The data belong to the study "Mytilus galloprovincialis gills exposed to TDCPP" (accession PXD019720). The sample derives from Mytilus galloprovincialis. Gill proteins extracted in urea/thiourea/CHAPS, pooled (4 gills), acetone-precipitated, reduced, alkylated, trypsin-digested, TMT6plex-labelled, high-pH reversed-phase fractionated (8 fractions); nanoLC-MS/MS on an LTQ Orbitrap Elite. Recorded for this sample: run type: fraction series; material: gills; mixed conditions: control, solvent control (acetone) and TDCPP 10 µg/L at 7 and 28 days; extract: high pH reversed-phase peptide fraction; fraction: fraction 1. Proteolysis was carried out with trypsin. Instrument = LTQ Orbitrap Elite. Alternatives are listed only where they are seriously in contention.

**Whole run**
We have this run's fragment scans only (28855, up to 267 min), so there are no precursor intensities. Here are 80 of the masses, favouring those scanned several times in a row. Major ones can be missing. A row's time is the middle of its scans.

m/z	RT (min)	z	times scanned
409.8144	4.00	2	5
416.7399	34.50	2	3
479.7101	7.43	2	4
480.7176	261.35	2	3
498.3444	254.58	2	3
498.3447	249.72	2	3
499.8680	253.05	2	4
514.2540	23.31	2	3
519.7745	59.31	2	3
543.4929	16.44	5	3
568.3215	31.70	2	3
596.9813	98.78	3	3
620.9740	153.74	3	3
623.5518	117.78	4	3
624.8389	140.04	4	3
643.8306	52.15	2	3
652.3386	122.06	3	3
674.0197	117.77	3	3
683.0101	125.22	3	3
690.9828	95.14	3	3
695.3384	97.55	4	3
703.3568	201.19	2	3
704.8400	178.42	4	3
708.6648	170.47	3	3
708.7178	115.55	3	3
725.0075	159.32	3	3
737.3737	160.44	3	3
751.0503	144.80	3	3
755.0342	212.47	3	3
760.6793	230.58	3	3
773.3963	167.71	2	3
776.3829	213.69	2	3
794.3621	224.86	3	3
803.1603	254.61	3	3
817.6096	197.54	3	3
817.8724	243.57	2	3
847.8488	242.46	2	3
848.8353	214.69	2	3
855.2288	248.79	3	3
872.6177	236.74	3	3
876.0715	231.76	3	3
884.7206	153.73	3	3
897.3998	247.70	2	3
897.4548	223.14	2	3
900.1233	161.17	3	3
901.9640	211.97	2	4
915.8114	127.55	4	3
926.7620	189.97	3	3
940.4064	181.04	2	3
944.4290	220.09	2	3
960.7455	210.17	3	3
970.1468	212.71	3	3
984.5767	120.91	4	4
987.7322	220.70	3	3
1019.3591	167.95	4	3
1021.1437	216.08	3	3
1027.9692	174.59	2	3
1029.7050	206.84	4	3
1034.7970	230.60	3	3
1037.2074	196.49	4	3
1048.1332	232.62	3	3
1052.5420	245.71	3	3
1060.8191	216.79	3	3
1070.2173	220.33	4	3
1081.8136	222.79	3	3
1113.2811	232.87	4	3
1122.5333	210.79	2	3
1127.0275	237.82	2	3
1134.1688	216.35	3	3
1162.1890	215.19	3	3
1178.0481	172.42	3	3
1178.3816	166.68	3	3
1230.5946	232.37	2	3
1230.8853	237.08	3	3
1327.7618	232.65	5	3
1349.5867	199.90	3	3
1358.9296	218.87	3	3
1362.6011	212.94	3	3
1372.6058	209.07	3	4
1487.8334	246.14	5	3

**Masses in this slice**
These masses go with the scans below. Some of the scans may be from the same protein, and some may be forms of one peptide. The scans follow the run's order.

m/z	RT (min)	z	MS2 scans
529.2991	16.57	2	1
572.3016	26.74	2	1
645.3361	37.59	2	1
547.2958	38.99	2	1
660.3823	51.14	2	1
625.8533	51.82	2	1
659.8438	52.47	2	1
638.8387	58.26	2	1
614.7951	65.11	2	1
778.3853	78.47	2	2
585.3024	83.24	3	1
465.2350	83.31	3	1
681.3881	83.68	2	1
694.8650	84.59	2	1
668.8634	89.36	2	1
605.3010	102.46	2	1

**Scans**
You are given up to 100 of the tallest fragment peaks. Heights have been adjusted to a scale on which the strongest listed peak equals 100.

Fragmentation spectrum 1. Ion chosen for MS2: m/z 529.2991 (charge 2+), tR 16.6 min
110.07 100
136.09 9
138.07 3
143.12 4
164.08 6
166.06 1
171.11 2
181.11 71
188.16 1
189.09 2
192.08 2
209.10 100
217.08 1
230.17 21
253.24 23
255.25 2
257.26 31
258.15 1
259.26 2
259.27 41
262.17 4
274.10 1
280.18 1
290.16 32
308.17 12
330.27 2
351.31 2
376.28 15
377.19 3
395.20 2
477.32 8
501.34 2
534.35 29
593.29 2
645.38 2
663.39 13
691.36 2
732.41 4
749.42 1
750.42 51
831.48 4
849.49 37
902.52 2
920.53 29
Fragment ions:
  110.07 imm H
  143.12 int AV-CO
  171.11 int AV
  181.11 a2
  189.09 int SE-CO
  209.10 b2
  217.08 int SE
  230.17 intact tag
  258.15 int AVS
  274.10 int SEG
  280.18 a3
  290.16 b3-H2O
  308.17 b3
  376.28 y1
  377.19 b4-H2O
  395.20 b4
  477.32 y2
  534.35 y3
  645.38 y4-H2O
  663.39 y4
  732.41 y5-H2O
  750.42 y5
  831.48 y6-H2O
  849.49 y6
  902.52 y7-H2O
  920.53 y7
Match: HAVSEGTK(+229.16)
Reliability: 90%
Protein: Histone H2B (H2B, Q6WV89)

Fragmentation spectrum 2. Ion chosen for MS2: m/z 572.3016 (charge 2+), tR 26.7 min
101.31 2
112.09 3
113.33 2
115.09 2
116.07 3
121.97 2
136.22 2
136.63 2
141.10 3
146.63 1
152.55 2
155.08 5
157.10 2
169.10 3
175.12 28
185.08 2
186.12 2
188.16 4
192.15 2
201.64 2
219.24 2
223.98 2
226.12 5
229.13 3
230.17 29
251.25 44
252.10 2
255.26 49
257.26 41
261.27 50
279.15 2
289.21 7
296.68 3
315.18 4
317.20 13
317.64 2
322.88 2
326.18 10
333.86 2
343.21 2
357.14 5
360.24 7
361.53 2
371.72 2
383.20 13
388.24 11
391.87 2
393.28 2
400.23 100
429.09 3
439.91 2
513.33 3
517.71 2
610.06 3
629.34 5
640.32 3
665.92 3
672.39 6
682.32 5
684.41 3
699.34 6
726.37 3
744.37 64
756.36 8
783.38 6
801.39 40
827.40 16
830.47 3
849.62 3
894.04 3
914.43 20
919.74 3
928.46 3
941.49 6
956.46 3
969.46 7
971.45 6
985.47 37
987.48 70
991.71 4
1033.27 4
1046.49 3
Fragment ions:
  112.09 imm R-NH3
  141.10 int PA-CO
  155.08 int GP
  169.10 int PA
  175.12 y1
  226.12 int AGP
  229.13 y2-NH3
  230.17 intact tag
  289.21 a1
  317.20 b1
  326.18 y3-NH3
  343.21 y3
  357.14 int GPSD
  360.24 a2
  383.20 y4-NH3
  388.24 b2
  400.23 y4
  629.34 b5
  682.32 y7-NH3
  699.34 y7
  726.37 b6-H2O
  744.37 b6
  756.36 y8
  783.38 b7-H2O
  801.39 b7
  827.40 y9
Match: (+229.16)-SAGPSDGPAR
Reliability: 99%
Protein: Calponin-homology (CH) domain-containing protein (MGAL_10B092334B, A0A8B6CDM1)

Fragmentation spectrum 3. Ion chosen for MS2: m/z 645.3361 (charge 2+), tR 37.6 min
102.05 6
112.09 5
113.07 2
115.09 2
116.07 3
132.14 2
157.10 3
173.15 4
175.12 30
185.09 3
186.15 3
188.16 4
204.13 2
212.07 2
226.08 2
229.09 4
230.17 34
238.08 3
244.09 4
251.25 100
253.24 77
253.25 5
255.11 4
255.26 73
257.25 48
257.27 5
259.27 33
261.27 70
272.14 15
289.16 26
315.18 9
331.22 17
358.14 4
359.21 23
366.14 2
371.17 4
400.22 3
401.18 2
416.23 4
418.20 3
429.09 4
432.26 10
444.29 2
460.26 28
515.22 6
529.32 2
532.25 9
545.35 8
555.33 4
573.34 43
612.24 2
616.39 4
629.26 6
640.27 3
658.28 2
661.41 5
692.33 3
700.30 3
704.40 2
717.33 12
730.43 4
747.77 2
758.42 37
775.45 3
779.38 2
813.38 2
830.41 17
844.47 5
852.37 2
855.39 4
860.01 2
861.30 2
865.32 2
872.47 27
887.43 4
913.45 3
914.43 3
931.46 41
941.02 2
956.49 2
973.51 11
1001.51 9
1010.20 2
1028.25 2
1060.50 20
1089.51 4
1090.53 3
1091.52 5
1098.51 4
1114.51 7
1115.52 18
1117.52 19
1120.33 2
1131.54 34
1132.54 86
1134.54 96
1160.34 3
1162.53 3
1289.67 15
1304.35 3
Fragment ions:
  102.05 imm E
  112.09 imm R-NH3
  175.12 y1
  230.17 intact tag
  272.14 y2-NH3
  289.16 y2
  331.22 a1
  358.14 int NNE
  359.21 b1
  400.22 int TLAN
  401.18 y3-NH3
  418.20 y3
  432.26 a2
  460.26 b2
  515.22 y4-NH3
  532.25 y4
  545.35 a3
  555.33 b3-H2O
  573.34 b3
  629.26 y5-NH3
  700.30 y6-NH3
  717.33 y6
  730.43 a5
  758.42 b5
  813.38 y7-NH3
  830.41 y7
  844.47 a6
  872.47 b6
  913.45 y8-H2O
  914.43 y8-NH3
  931.46 y8
  973.51 a7
  1001.51 b7
  1289.67 precursor
Match: (+229.16)-ETLANNENR
Reliability: 99%
Protein: Uncharacterized protein (MGAL_10B091382, A0A8B6CJU8)

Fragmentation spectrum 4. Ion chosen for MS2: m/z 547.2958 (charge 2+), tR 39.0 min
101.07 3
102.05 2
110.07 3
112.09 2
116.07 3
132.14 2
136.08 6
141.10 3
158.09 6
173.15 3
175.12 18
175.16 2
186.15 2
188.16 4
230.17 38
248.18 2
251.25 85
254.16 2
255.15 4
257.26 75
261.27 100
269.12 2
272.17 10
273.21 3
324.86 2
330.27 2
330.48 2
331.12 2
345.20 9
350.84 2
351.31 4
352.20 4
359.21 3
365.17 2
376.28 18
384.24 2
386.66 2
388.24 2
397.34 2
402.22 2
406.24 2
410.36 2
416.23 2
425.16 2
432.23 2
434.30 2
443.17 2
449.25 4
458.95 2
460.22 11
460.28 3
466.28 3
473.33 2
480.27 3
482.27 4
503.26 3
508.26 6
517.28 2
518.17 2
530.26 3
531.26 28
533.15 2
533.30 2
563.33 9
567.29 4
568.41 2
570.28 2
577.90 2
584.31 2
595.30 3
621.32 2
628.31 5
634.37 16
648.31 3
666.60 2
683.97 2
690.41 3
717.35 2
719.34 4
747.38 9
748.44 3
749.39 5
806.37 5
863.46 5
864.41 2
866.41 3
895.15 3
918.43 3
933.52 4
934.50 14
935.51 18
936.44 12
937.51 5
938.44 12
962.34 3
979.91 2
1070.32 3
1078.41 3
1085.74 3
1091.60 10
Fragment ions:
  112.09 imm R-NH3
  158.09 y1-NH3
  175.12 y1
  230.17 intact tag
  254.16 y2-H2O
  255.15 y2-NH3
  272.17 y2
  345.20 b1
  352.20 y3-NH3
  432.23 a2
  449.25 y4-NH3
  460.22 b2
  466.28 y4
  503.26 a3
  531.26 b3
  563.33 y5
  628.31 b4
  634.37 y6
  749.39 y7
Match: (+229.16)-DDAPPPPR
Reliability: 99%
Protein: SH2 domain-containing protein (MGAL_10B042320, A0A8B6F025)

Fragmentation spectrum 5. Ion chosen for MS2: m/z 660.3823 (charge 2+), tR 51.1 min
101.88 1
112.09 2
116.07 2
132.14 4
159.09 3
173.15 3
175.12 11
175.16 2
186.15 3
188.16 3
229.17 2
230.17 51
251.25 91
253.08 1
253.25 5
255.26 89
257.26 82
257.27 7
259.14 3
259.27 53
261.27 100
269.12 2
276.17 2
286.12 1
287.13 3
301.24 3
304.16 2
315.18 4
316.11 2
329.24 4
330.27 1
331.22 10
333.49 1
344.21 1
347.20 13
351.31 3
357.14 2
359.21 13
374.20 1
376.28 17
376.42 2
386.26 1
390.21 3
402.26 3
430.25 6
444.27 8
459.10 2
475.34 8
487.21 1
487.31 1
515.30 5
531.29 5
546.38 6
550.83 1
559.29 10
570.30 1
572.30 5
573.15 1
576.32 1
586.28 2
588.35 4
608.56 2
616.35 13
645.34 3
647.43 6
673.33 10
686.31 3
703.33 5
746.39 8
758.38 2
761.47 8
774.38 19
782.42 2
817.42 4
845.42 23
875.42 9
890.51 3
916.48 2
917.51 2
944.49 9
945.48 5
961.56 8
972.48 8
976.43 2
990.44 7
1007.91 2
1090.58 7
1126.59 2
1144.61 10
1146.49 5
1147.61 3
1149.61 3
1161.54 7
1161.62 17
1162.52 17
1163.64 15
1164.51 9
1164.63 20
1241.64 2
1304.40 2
Fragment ions:
  230.17 intact tag
  331.22 a1
  359.21 b1
  376.28 y1
  402.26 a2
  430.25 b2
  475.34 y2
  531.29 a3
  546.38 y3
  559.29 b3
  645.34 a4
  647.43 y4
  673.33 b4
  746.39 a5
  761.47 y5
  774.38 b5
  845.42 b6
  890.51 y6
  944.49 b7
  961.56 y7
Match: (+229.16)-EAENTAVK(+229.16)
Reliability: 99%
Protein: Hypoxia up-regulated protein 1 (MGAL_10B092176A, A0A8B6D4X4)

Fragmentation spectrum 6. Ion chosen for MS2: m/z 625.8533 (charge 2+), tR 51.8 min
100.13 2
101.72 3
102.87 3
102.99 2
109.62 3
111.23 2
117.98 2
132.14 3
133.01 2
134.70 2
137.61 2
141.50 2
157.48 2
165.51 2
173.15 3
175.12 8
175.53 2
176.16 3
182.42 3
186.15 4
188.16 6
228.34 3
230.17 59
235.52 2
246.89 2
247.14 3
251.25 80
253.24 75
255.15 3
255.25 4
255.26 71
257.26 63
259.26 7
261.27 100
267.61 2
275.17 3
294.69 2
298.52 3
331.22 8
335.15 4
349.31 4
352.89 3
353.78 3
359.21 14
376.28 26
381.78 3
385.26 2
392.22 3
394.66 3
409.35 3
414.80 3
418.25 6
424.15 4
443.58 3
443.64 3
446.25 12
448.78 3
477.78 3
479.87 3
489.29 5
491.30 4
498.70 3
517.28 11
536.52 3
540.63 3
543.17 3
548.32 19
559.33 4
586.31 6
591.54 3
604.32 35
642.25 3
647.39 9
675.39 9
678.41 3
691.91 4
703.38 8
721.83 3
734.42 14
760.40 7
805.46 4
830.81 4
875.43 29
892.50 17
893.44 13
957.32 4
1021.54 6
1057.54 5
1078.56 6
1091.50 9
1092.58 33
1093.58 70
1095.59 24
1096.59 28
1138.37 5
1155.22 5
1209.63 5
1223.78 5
Fragment ions:
  230.17 intact tag
  331.22 a1
  359.21 b1
  376.28 y1
  418.25 a2
  446.25 b2
  489.29 a3
  491.30 y2
  517.28 b3
  548.32 y3
  586.31 b4-H2O
  604.32 b4
  647.39 y4
  675.39 a5
  703.38 b5
  734.42 y5
  760.40 b6
  805.46 y6
  875.43 b7
  892.50 y7
Match: (+229.16)-ESASVGDK(+229.16)
Reliability: 99%
Protein: Actin-related protein 3 (MGAL_10B075823, A0A8B6HDJ4)

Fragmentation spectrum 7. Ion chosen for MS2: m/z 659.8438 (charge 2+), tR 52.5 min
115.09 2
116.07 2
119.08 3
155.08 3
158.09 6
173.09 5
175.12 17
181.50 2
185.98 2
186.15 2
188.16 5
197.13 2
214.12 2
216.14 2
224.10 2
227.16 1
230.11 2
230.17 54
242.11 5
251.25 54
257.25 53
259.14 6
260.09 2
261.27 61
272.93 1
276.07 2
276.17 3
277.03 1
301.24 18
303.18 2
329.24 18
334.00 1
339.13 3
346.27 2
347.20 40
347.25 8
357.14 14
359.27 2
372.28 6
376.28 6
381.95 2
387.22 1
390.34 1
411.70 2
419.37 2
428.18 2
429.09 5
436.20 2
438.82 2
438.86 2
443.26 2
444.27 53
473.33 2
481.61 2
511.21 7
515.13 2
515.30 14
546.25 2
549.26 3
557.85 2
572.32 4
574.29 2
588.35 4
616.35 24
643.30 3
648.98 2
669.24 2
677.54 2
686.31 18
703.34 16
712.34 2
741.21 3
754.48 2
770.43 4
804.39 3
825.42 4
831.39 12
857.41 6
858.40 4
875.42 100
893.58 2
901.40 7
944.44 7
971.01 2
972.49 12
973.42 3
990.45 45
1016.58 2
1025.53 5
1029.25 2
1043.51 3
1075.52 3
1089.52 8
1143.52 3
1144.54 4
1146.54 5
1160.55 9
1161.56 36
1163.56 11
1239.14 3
Fragment ions:
  155.08 int PG
  158.09 y1-NH3
  173.09 int AT
  175.12 y1
  224.10 int PGS-H2O
  230.17 intact tag
  242.11 int PGS
  259.14 y2-NH3
  260.09 int GSD
  276.17 y2
  301.24 a1
  329.24 b1
  347.20 y3
  357.14 int PGSD
  428.18 int PGSDA
  444.27 b2
  515.30 b3
  549.26 y5
  588.35 a4
  616.35 b4
  686.31 y7-NH3
  703.34 y7
  770.43 b6
  804.39 y8
  857.41 y9-H2O
  858.40 y9-NH3
  875.42 y9
  972.49 b8
  973.42 y10-NH3
  990.45 y10
Match: (+229.16)-VN(+0.98)ATPGSDATR
Reliability: 99%
Protein: Calponin-homology (CH) domain-containing protein (MGAL_10B092334B, A0A8B6CDM1)

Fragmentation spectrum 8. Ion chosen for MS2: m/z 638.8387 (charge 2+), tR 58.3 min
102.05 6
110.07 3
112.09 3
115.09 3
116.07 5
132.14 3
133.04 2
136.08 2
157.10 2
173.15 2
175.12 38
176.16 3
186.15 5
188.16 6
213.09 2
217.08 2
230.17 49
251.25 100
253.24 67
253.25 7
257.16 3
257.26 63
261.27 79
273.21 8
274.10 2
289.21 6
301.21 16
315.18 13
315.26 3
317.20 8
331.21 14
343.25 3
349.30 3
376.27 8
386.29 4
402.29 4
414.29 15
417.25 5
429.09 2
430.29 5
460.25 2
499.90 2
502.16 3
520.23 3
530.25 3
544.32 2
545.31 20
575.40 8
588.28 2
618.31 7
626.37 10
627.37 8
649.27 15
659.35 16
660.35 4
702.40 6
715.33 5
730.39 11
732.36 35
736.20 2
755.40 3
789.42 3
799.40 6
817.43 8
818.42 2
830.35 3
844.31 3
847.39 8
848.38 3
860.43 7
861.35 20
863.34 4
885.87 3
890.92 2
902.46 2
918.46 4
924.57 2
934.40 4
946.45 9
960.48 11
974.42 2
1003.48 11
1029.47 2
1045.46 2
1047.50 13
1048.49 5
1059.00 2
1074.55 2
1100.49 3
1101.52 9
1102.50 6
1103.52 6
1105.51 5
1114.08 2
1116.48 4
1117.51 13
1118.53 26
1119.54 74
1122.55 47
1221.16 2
Fragment ions:
  102.05 imm E
  112.09 imm R-NH3
  175.12 y1
  230.17 intact tag
  257.16 y2-NH3
  274.10 int SEG
  289.21 a1
  317.20 b1
  331.21 y3
  402.29 a2
  430.29 b2
  460.25 y4
  530.25 y5-NH3
  545.31 b3
  618.31 y6
  659.35 b4
  702.40 a5
  715.33 y7-NH3
  730.39 b5
  732.36 y7
  799.40 b6-H2O
  817.43 b6
  830.35 y8-NH3
  847.39 y8
  946.45 b7
  960.48 y9
  1003.48 b8
Match: (+229.16)-SLDNASEGVR
Reliability: 99%
Protein: Uncharacterized protein (MGAL_10B052719, A0A8B6DFE7)

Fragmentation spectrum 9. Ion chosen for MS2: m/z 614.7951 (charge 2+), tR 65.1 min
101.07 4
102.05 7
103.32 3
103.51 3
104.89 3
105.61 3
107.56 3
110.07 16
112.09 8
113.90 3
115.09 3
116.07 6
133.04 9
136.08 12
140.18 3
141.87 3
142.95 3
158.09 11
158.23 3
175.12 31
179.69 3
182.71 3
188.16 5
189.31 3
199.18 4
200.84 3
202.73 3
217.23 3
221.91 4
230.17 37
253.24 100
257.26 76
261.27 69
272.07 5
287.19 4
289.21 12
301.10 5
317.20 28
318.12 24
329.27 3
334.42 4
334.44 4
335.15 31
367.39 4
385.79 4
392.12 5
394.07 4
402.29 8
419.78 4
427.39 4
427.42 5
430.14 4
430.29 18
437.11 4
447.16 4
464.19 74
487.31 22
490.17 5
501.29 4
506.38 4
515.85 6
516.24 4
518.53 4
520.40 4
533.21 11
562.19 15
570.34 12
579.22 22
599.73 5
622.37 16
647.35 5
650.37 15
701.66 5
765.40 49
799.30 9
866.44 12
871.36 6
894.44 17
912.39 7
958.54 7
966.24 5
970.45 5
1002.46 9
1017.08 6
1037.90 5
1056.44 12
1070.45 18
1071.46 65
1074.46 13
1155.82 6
Fragment ions:
  102.05 imm E
  112.09 imm R-NH3
  133.04 imm C(cam)
  136.08 imm Y
  158.09 y1-NH3
  175.12 y1
  230.17 intact tag
  289.21 a1
  317.20 b1
  318.12 y2-NH3
  335.15 y2
  402.29 a2
  430.29 b2
  447.16 y3-NH3
  464.19 y3
  487.31 b3
  562.19 y4-NH3
  579.22 y4
  622.37 a4
  650.37 b4
  765.40 b5
  799.30 y6
  866.44 a6
  894.44 b6
  912.39 y7
Match: (+229.16)-SIGYN(+0.98)EC(+57.02)R
Reliability: 99%
Protein: Uncharacterized protein (MGAL_10B061575, A0A8B6EA84)

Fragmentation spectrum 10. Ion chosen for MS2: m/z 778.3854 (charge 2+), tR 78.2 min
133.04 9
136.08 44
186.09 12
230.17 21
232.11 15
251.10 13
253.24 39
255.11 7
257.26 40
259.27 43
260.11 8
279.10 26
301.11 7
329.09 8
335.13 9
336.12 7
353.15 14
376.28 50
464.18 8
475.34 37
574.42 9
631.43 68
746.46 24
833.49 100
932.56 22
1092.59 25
Fragment ions:
  133.04 imm C(cam)
  136.08 imm Y
  186.09 int GQ
  230.17 intact tag
  232.11 int C(+57.02)V-CO
  251.10 a2
  260.11 int C(+57.02)V
  279.10 b2
  301.11 int DGQ
  336.12 b3
  376.28 y1
  464.18 b4
  475.34 y2
  574.42 y3
  631.43 y4
  746.46 y5
  833.49 y6
  932.56 y7
  1092.59 y8
Match: YDGQC(+57.02)VSDGVVK(+229.16)
Reliability: 99%
Protein: Uncharacterized protein (MGAL_10B061575, A0A8B6EA84)

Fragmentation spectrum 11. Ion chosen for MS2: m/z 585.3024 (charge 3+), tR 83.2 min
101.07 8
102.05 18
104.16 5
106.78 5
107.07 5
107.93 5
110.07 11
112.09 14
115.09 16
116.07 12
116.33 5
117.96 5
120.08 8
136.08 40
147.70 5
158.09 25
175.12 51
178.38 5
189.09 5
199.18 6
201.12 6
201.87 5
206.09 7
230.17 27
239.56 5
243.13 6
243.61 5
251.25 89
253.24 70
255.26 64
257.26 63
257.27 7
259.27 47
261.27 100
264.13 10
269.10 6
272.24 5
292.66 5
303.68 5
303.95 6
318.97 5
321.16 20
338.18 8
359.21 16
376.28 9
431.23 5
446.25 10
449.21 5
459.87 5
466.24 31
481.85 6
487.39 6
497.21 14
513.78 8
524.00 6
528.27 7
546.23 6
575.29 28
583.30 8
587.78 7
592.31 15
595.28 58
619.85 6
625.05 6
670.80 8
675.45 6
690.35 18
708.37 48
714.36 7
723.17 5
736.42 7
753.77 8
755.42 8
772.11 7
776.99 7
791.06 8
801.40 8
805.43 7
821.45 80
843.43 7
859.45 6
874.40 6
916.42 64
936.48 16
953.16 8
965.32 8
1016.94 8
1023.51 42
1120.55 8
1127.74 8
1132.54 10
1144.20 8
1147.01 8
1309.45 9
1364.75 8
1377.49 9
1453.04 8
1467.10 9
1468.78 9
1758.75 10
Fragment ions:
  101.07 imm Q
  102.05 imm E
  112.09 imm R-NH3
  136.08 imm Y
  158.09 y1-NH3
  175.12 y1
  230.17 intact tag
  321.16 y2-NH3
  338.18 y2
  359.21 b1
  446.25 b2
  449.21 y3-NH3
  466.24 y3
  575.29 b3
  595.28 y4
  690.35 y5-H2O
  708.37 y5
  714.36 b4-NH3
  801.40 b5-NH3
  821.45 y6
  916.42 b6-NH3
  936.48 y7
  1023.51 y8
Match: (+229.16)-ESERSDLLEQYR
Reliability: 99%
Protein: Fused (MGAL_10B022898, A0A8B6E5F5)

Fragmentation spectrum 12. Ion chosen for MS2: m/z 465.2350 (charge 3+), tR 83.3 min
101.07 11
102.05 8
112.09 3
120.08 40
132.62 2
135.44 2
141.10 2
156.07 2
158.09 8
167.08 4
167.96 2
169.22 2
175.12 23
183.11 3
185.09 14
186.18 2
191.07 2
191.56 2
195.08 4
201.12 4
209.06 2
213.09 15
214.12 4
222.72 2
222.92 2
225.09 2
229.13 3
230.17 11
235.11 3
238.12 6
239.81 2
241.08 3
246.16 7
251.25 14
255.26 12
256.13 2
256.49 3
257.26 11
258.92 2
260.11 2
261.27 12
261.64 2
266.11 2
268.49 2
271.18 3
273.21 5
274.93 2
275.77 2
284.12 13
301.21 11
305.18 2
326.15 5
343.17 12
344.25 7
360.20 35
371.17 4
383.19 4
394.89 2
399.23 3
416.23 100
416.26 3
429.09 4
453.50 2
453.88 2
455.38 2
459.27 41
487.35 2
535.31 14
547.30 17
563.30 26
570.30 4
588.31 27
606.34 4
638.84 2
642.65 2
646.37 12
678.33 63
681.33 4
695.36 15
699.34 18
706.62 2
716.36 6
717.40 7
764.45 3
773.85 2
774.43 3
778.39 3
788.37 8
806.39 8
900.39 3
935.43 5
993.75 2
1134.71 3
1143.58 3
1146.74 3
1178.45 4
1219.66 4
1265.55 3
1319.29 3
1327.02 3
Fragment ions:
  101.07 imm Q
  102.05 imm E
  112.09 imm R-NH3
  120.08 imm F
  158.09 y1-NH3
  175.12 y1
  214.12 int VN
  229.13 y2-NH3
  230.17 intact tag
  246.16 y2
  273.21 a1
  301.21 b1
  343.17 y3-NH3
  360.20 y3
  416.23 b2
  459.27 y4
  535.31 a3
  563.30 b3
  570.30 y5-H2O
  588.31 y5
  678.33 b4
  699.34 y6-NH3
  716.36 y6
  778.39 a5
  788.37 b5-H2O
  806.39 b5
  935.43 b6
Match: (+229.16)-ADFDQEVNAR
Reliability: 99%
Protein: Flotillin (MGAL_10B055719, A0A8B6CV11)

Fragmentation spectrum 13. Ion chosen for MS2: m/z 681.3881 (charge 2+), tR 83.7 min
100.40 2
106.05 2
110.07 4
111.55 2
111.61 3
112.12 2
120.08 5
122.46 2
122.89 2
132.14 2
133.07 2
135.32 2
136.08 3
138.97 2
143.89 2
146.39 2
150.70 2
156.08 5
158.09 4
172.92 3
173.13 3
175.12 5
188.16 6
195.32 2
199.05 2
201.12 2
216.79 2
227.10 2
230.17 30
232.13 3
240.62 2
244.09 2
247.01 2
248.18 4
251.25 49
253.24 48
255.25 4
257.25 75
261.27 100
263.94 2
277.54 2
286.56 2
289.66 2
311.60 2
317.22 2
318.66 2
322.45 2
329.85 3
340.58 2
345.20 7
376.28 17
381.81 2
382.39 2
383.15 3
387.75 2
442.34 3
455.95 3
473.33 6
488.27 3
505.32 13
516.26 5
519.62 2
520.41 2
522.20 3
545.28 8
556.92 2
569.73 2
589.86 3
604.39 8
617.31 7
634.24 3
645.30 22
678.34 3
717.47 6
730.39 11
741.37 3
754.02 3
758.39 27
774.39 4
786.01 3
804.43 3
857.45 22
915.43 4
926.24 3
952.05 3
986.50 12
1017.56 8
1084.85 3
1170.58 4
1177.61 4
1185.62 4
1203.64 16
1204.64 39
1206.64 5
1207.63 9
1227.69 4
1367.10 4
Fragment ions:
  230.17 intact tag
  345.20 b1
  376.28 y1
  488.27 a3
  505.32 y2
  516.26 b3
  604.39 y3
  617.31 a4
  645.30 b4
  717.47 y4
  730.39 a5
  741.37 b5-NH3
  758.39 b5
  857.45 b6
  986.50 b7
Match: (+229.16)-DGNELVEK(+229.16)
Reliability: 99%
Protein: Transglutaminase 1 (MGAL_10B021275, A0A8B6FEN0)

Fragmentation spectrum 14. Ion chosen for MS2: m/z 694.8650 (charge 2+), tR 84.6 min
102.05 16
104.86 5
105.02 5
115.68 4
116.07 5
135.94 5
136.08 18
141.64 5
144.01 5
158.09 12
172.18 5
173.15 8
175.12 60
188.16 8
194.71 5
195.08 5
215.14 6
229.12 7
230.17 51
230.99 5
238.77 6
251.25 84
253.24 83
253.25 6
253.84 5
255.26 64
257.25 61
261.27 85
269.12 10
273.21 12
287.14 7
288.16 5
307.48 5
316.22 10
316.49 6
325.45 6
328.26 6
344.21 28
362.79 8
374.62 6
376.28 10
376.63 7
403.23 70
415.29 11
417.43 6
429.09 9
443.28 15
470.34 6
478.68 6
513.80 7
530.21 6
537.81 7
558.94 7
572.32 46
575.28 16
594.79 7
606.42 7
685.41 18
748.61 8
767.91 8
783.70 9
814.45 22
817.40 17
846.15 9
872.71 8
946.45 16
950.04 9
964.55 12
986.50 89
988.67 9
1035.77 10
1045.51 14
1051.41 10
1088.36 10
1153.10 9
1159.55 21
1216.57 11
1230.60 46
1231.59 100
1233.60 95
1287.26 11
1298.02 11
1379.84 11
Fragment ions:
  102.05 imm E
  158.09 y1-NH3
  175.12 y1
  230.17 intact tag
  287.14 y2-NH3
  316.22 a1
  344.21 b1
  403.23 y3
  415.29 a2
  443.28 b2
  572.32 b3
  575.28 y5
  685.41 b4
  814.45 b5
  817.40 y7
  946.45 y8
  986.50 b7
  1045.51 y9
Match: (+229.16)-NVELEGDVER
Reliability: 99%
Protein: Fused (MGAL_10B022898, A0A8B6E5F5)

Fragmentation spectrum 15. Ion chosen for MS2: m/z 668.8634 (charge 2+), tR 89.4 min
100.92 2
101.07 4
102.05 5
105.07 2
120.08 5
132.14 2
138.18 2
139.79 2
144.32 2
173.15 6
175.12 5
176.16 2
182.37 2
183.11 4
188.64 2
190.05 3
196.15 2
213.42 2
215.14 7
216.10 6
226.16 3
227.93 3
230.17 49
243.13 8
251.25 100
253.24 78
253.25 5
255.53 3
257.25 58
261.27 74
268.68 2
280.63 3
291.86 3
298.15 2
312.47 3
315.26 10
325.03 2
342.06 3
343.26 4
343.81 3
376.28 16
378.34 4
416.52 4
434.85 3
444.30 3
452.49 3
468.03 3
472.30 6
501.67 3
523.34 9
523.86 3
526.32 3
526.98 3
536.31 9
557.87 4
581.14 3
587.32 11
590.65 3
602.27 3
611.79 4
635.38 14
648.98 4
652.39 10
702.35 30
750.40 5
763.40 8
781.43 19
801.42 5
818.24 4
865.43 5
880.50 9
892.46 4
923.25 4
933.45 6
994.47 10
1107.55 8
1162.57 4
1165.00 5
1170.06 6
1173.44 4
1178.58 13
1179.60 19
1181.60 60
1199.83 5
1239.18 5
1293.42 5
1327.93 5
Fragment ions:
  102.05 imm E
  230.17 intact tag
  315.26 a1
  343.26 b1
  376.28 y1
  444.30 a2
  472.30 b2
  536.31 y2
  587.32 b3
  635.38 y3
  702.35 b4
  750.40 y4
  801.42 b5
  865.43 y5
  994.47 y6
Match: (+229.16)-IEDDVC(+57.02)K(+229.16)
Reliability: 90%
Protein: Zonadhesin (MGAL_10B036615, A0A8B6D481)

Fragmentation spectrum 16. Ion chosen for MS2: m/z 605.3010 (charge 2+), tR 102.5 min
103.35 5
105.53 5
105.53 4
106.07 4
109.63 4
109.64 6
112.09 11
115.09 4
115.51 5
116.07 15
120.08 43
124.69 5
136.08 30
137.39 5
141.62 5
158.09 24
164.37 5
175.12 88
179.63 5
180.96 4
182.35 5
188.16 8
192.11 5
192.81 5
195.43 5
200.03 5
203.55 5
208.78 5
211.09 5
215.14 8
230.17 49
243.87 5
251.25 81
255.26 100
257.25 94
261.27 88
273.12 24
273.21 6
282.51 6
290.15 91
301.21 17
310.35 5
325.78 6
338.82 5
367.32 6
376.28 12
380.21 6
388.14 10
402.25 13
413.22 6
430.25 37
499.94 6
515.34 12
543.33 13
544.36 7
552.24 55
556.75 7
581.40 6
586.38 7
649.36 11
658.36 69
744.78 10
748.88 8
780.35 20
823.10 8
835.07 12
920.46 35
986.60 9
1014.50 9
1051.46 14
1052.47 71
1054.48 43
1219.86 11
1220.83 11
Fragment ions:
  112.09 imm R-NH3
  120.08 imm F
  158.09 y1-NH3
  175.12 y1
  230.17 intact tag
  273.12 y2-NH3
  273.21 a1
  290.15 y2
  301.21 b1
  388.14 y3-NH3
  402.25 a2
  430.25 b2
  515.34 a3
  543.33 b3
  552.24 y4
  658.36 b4
  780.35 y6
  920.46 b6
Match: (+229.16)-AELDFDDR
Reliability: 98%
Protein: Calponin-homology (CH) domain-containing protein (MGAL_10B092334B, A0A8B6CDM1)

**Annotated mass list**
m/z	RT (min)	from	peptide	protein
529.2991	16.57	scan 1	HAVSEGTK(+229.16)	H2B
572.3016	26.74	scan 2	(+229.16)-SAGPSDGPAR	Calponin-homology (CH) domain-containing protein (A0A8B6CDM1)
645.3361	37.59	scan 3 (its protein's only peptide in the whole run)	(+229.16)-ETLANNENR	Uncharacterized protein (A0A8B6CJU8) (rests on one peptide)
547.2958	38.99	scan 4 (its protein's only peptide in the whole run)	(+229.16)-DDAPPPPR	SH2 domain-containing protein (A0A8B6F025) (rests on one peptide)
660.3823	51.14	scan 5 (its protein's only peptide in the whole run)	(+229.16)-EAENTAVK(+229.16)	Hypoxia up-regulated protein 1 (A0A8B6D4X4) (rests on one peptide)
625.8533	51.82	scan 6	(+229.16)-ESASVGDK(+229.16)	Actin-related protein 3 (A0A8B6HDJ4)
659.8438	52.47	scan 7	(+229.16)-VN(+0.98)ATPGSDATR	Calponin-homology (CH) domain-containing protein (A0A8B6CDM1)
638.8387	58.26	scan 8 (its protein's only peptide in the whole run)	(+229.16)-SLDNASEGVR	Uncharacterized protein (A0A8B6DFE7) (rests on one peptide)
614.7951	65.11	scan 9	(+229.16)-SIGYN(+0.98)EC(+57.02)R	Uncharacterized protein (A0A8B6EA84)
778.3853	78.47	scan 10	YDGQC(+57.02)VSDGVVK(+229.16)	Uncharacterized protein (A0A8B6EA84)
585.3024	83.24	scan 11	(+229.16)-ESERSDLLEQYR	Fused (A0A8B6E5F5)
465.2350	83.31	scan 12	(+229.16)-ADFDQEVNAR	Flotillin (A0A8B6CV11)
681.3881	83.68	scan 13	(+229.16)-DGNELVEK(+229.16)	Transglutaminase 1 (A0A8B6FEN0)
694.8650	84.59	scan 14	(+229.16)-NVELEGDVER	Fused (A0A8B6E5F5)
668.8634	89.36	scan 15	(+229.16)-IEDDVC(+57.02)K(+229.16)	Zonadhesin (A0A8B6D481)
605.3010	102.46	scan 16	(+229.16)-AELDFDDR	Calponin-homology (CH) domain-containing protein (A0A8B6CDM1)

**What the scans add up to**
- Scans 2, 7 and 16: 3 peptides of Calponin-homology (CH) domain-containing protein (MGAL_10B092334B, A0A8B6CDM1). These scans cover residues 1221-1230, 1478-1488 and 2366-2373 of its 2730 residues.
- Scans 9 and 10: 2 peptides of Uncharacterized protein (MGAL_10B061575, A0A8B6EA84). These scans cover residues 71-82 and 304-311 of its 314 residues.
- Scans 11 and 14: 2 peptides of Fused (MGAL_10B022898, A0A8B6E5F5). These scans cover residues 936-947 and 1149-1158 of its 1267 residues.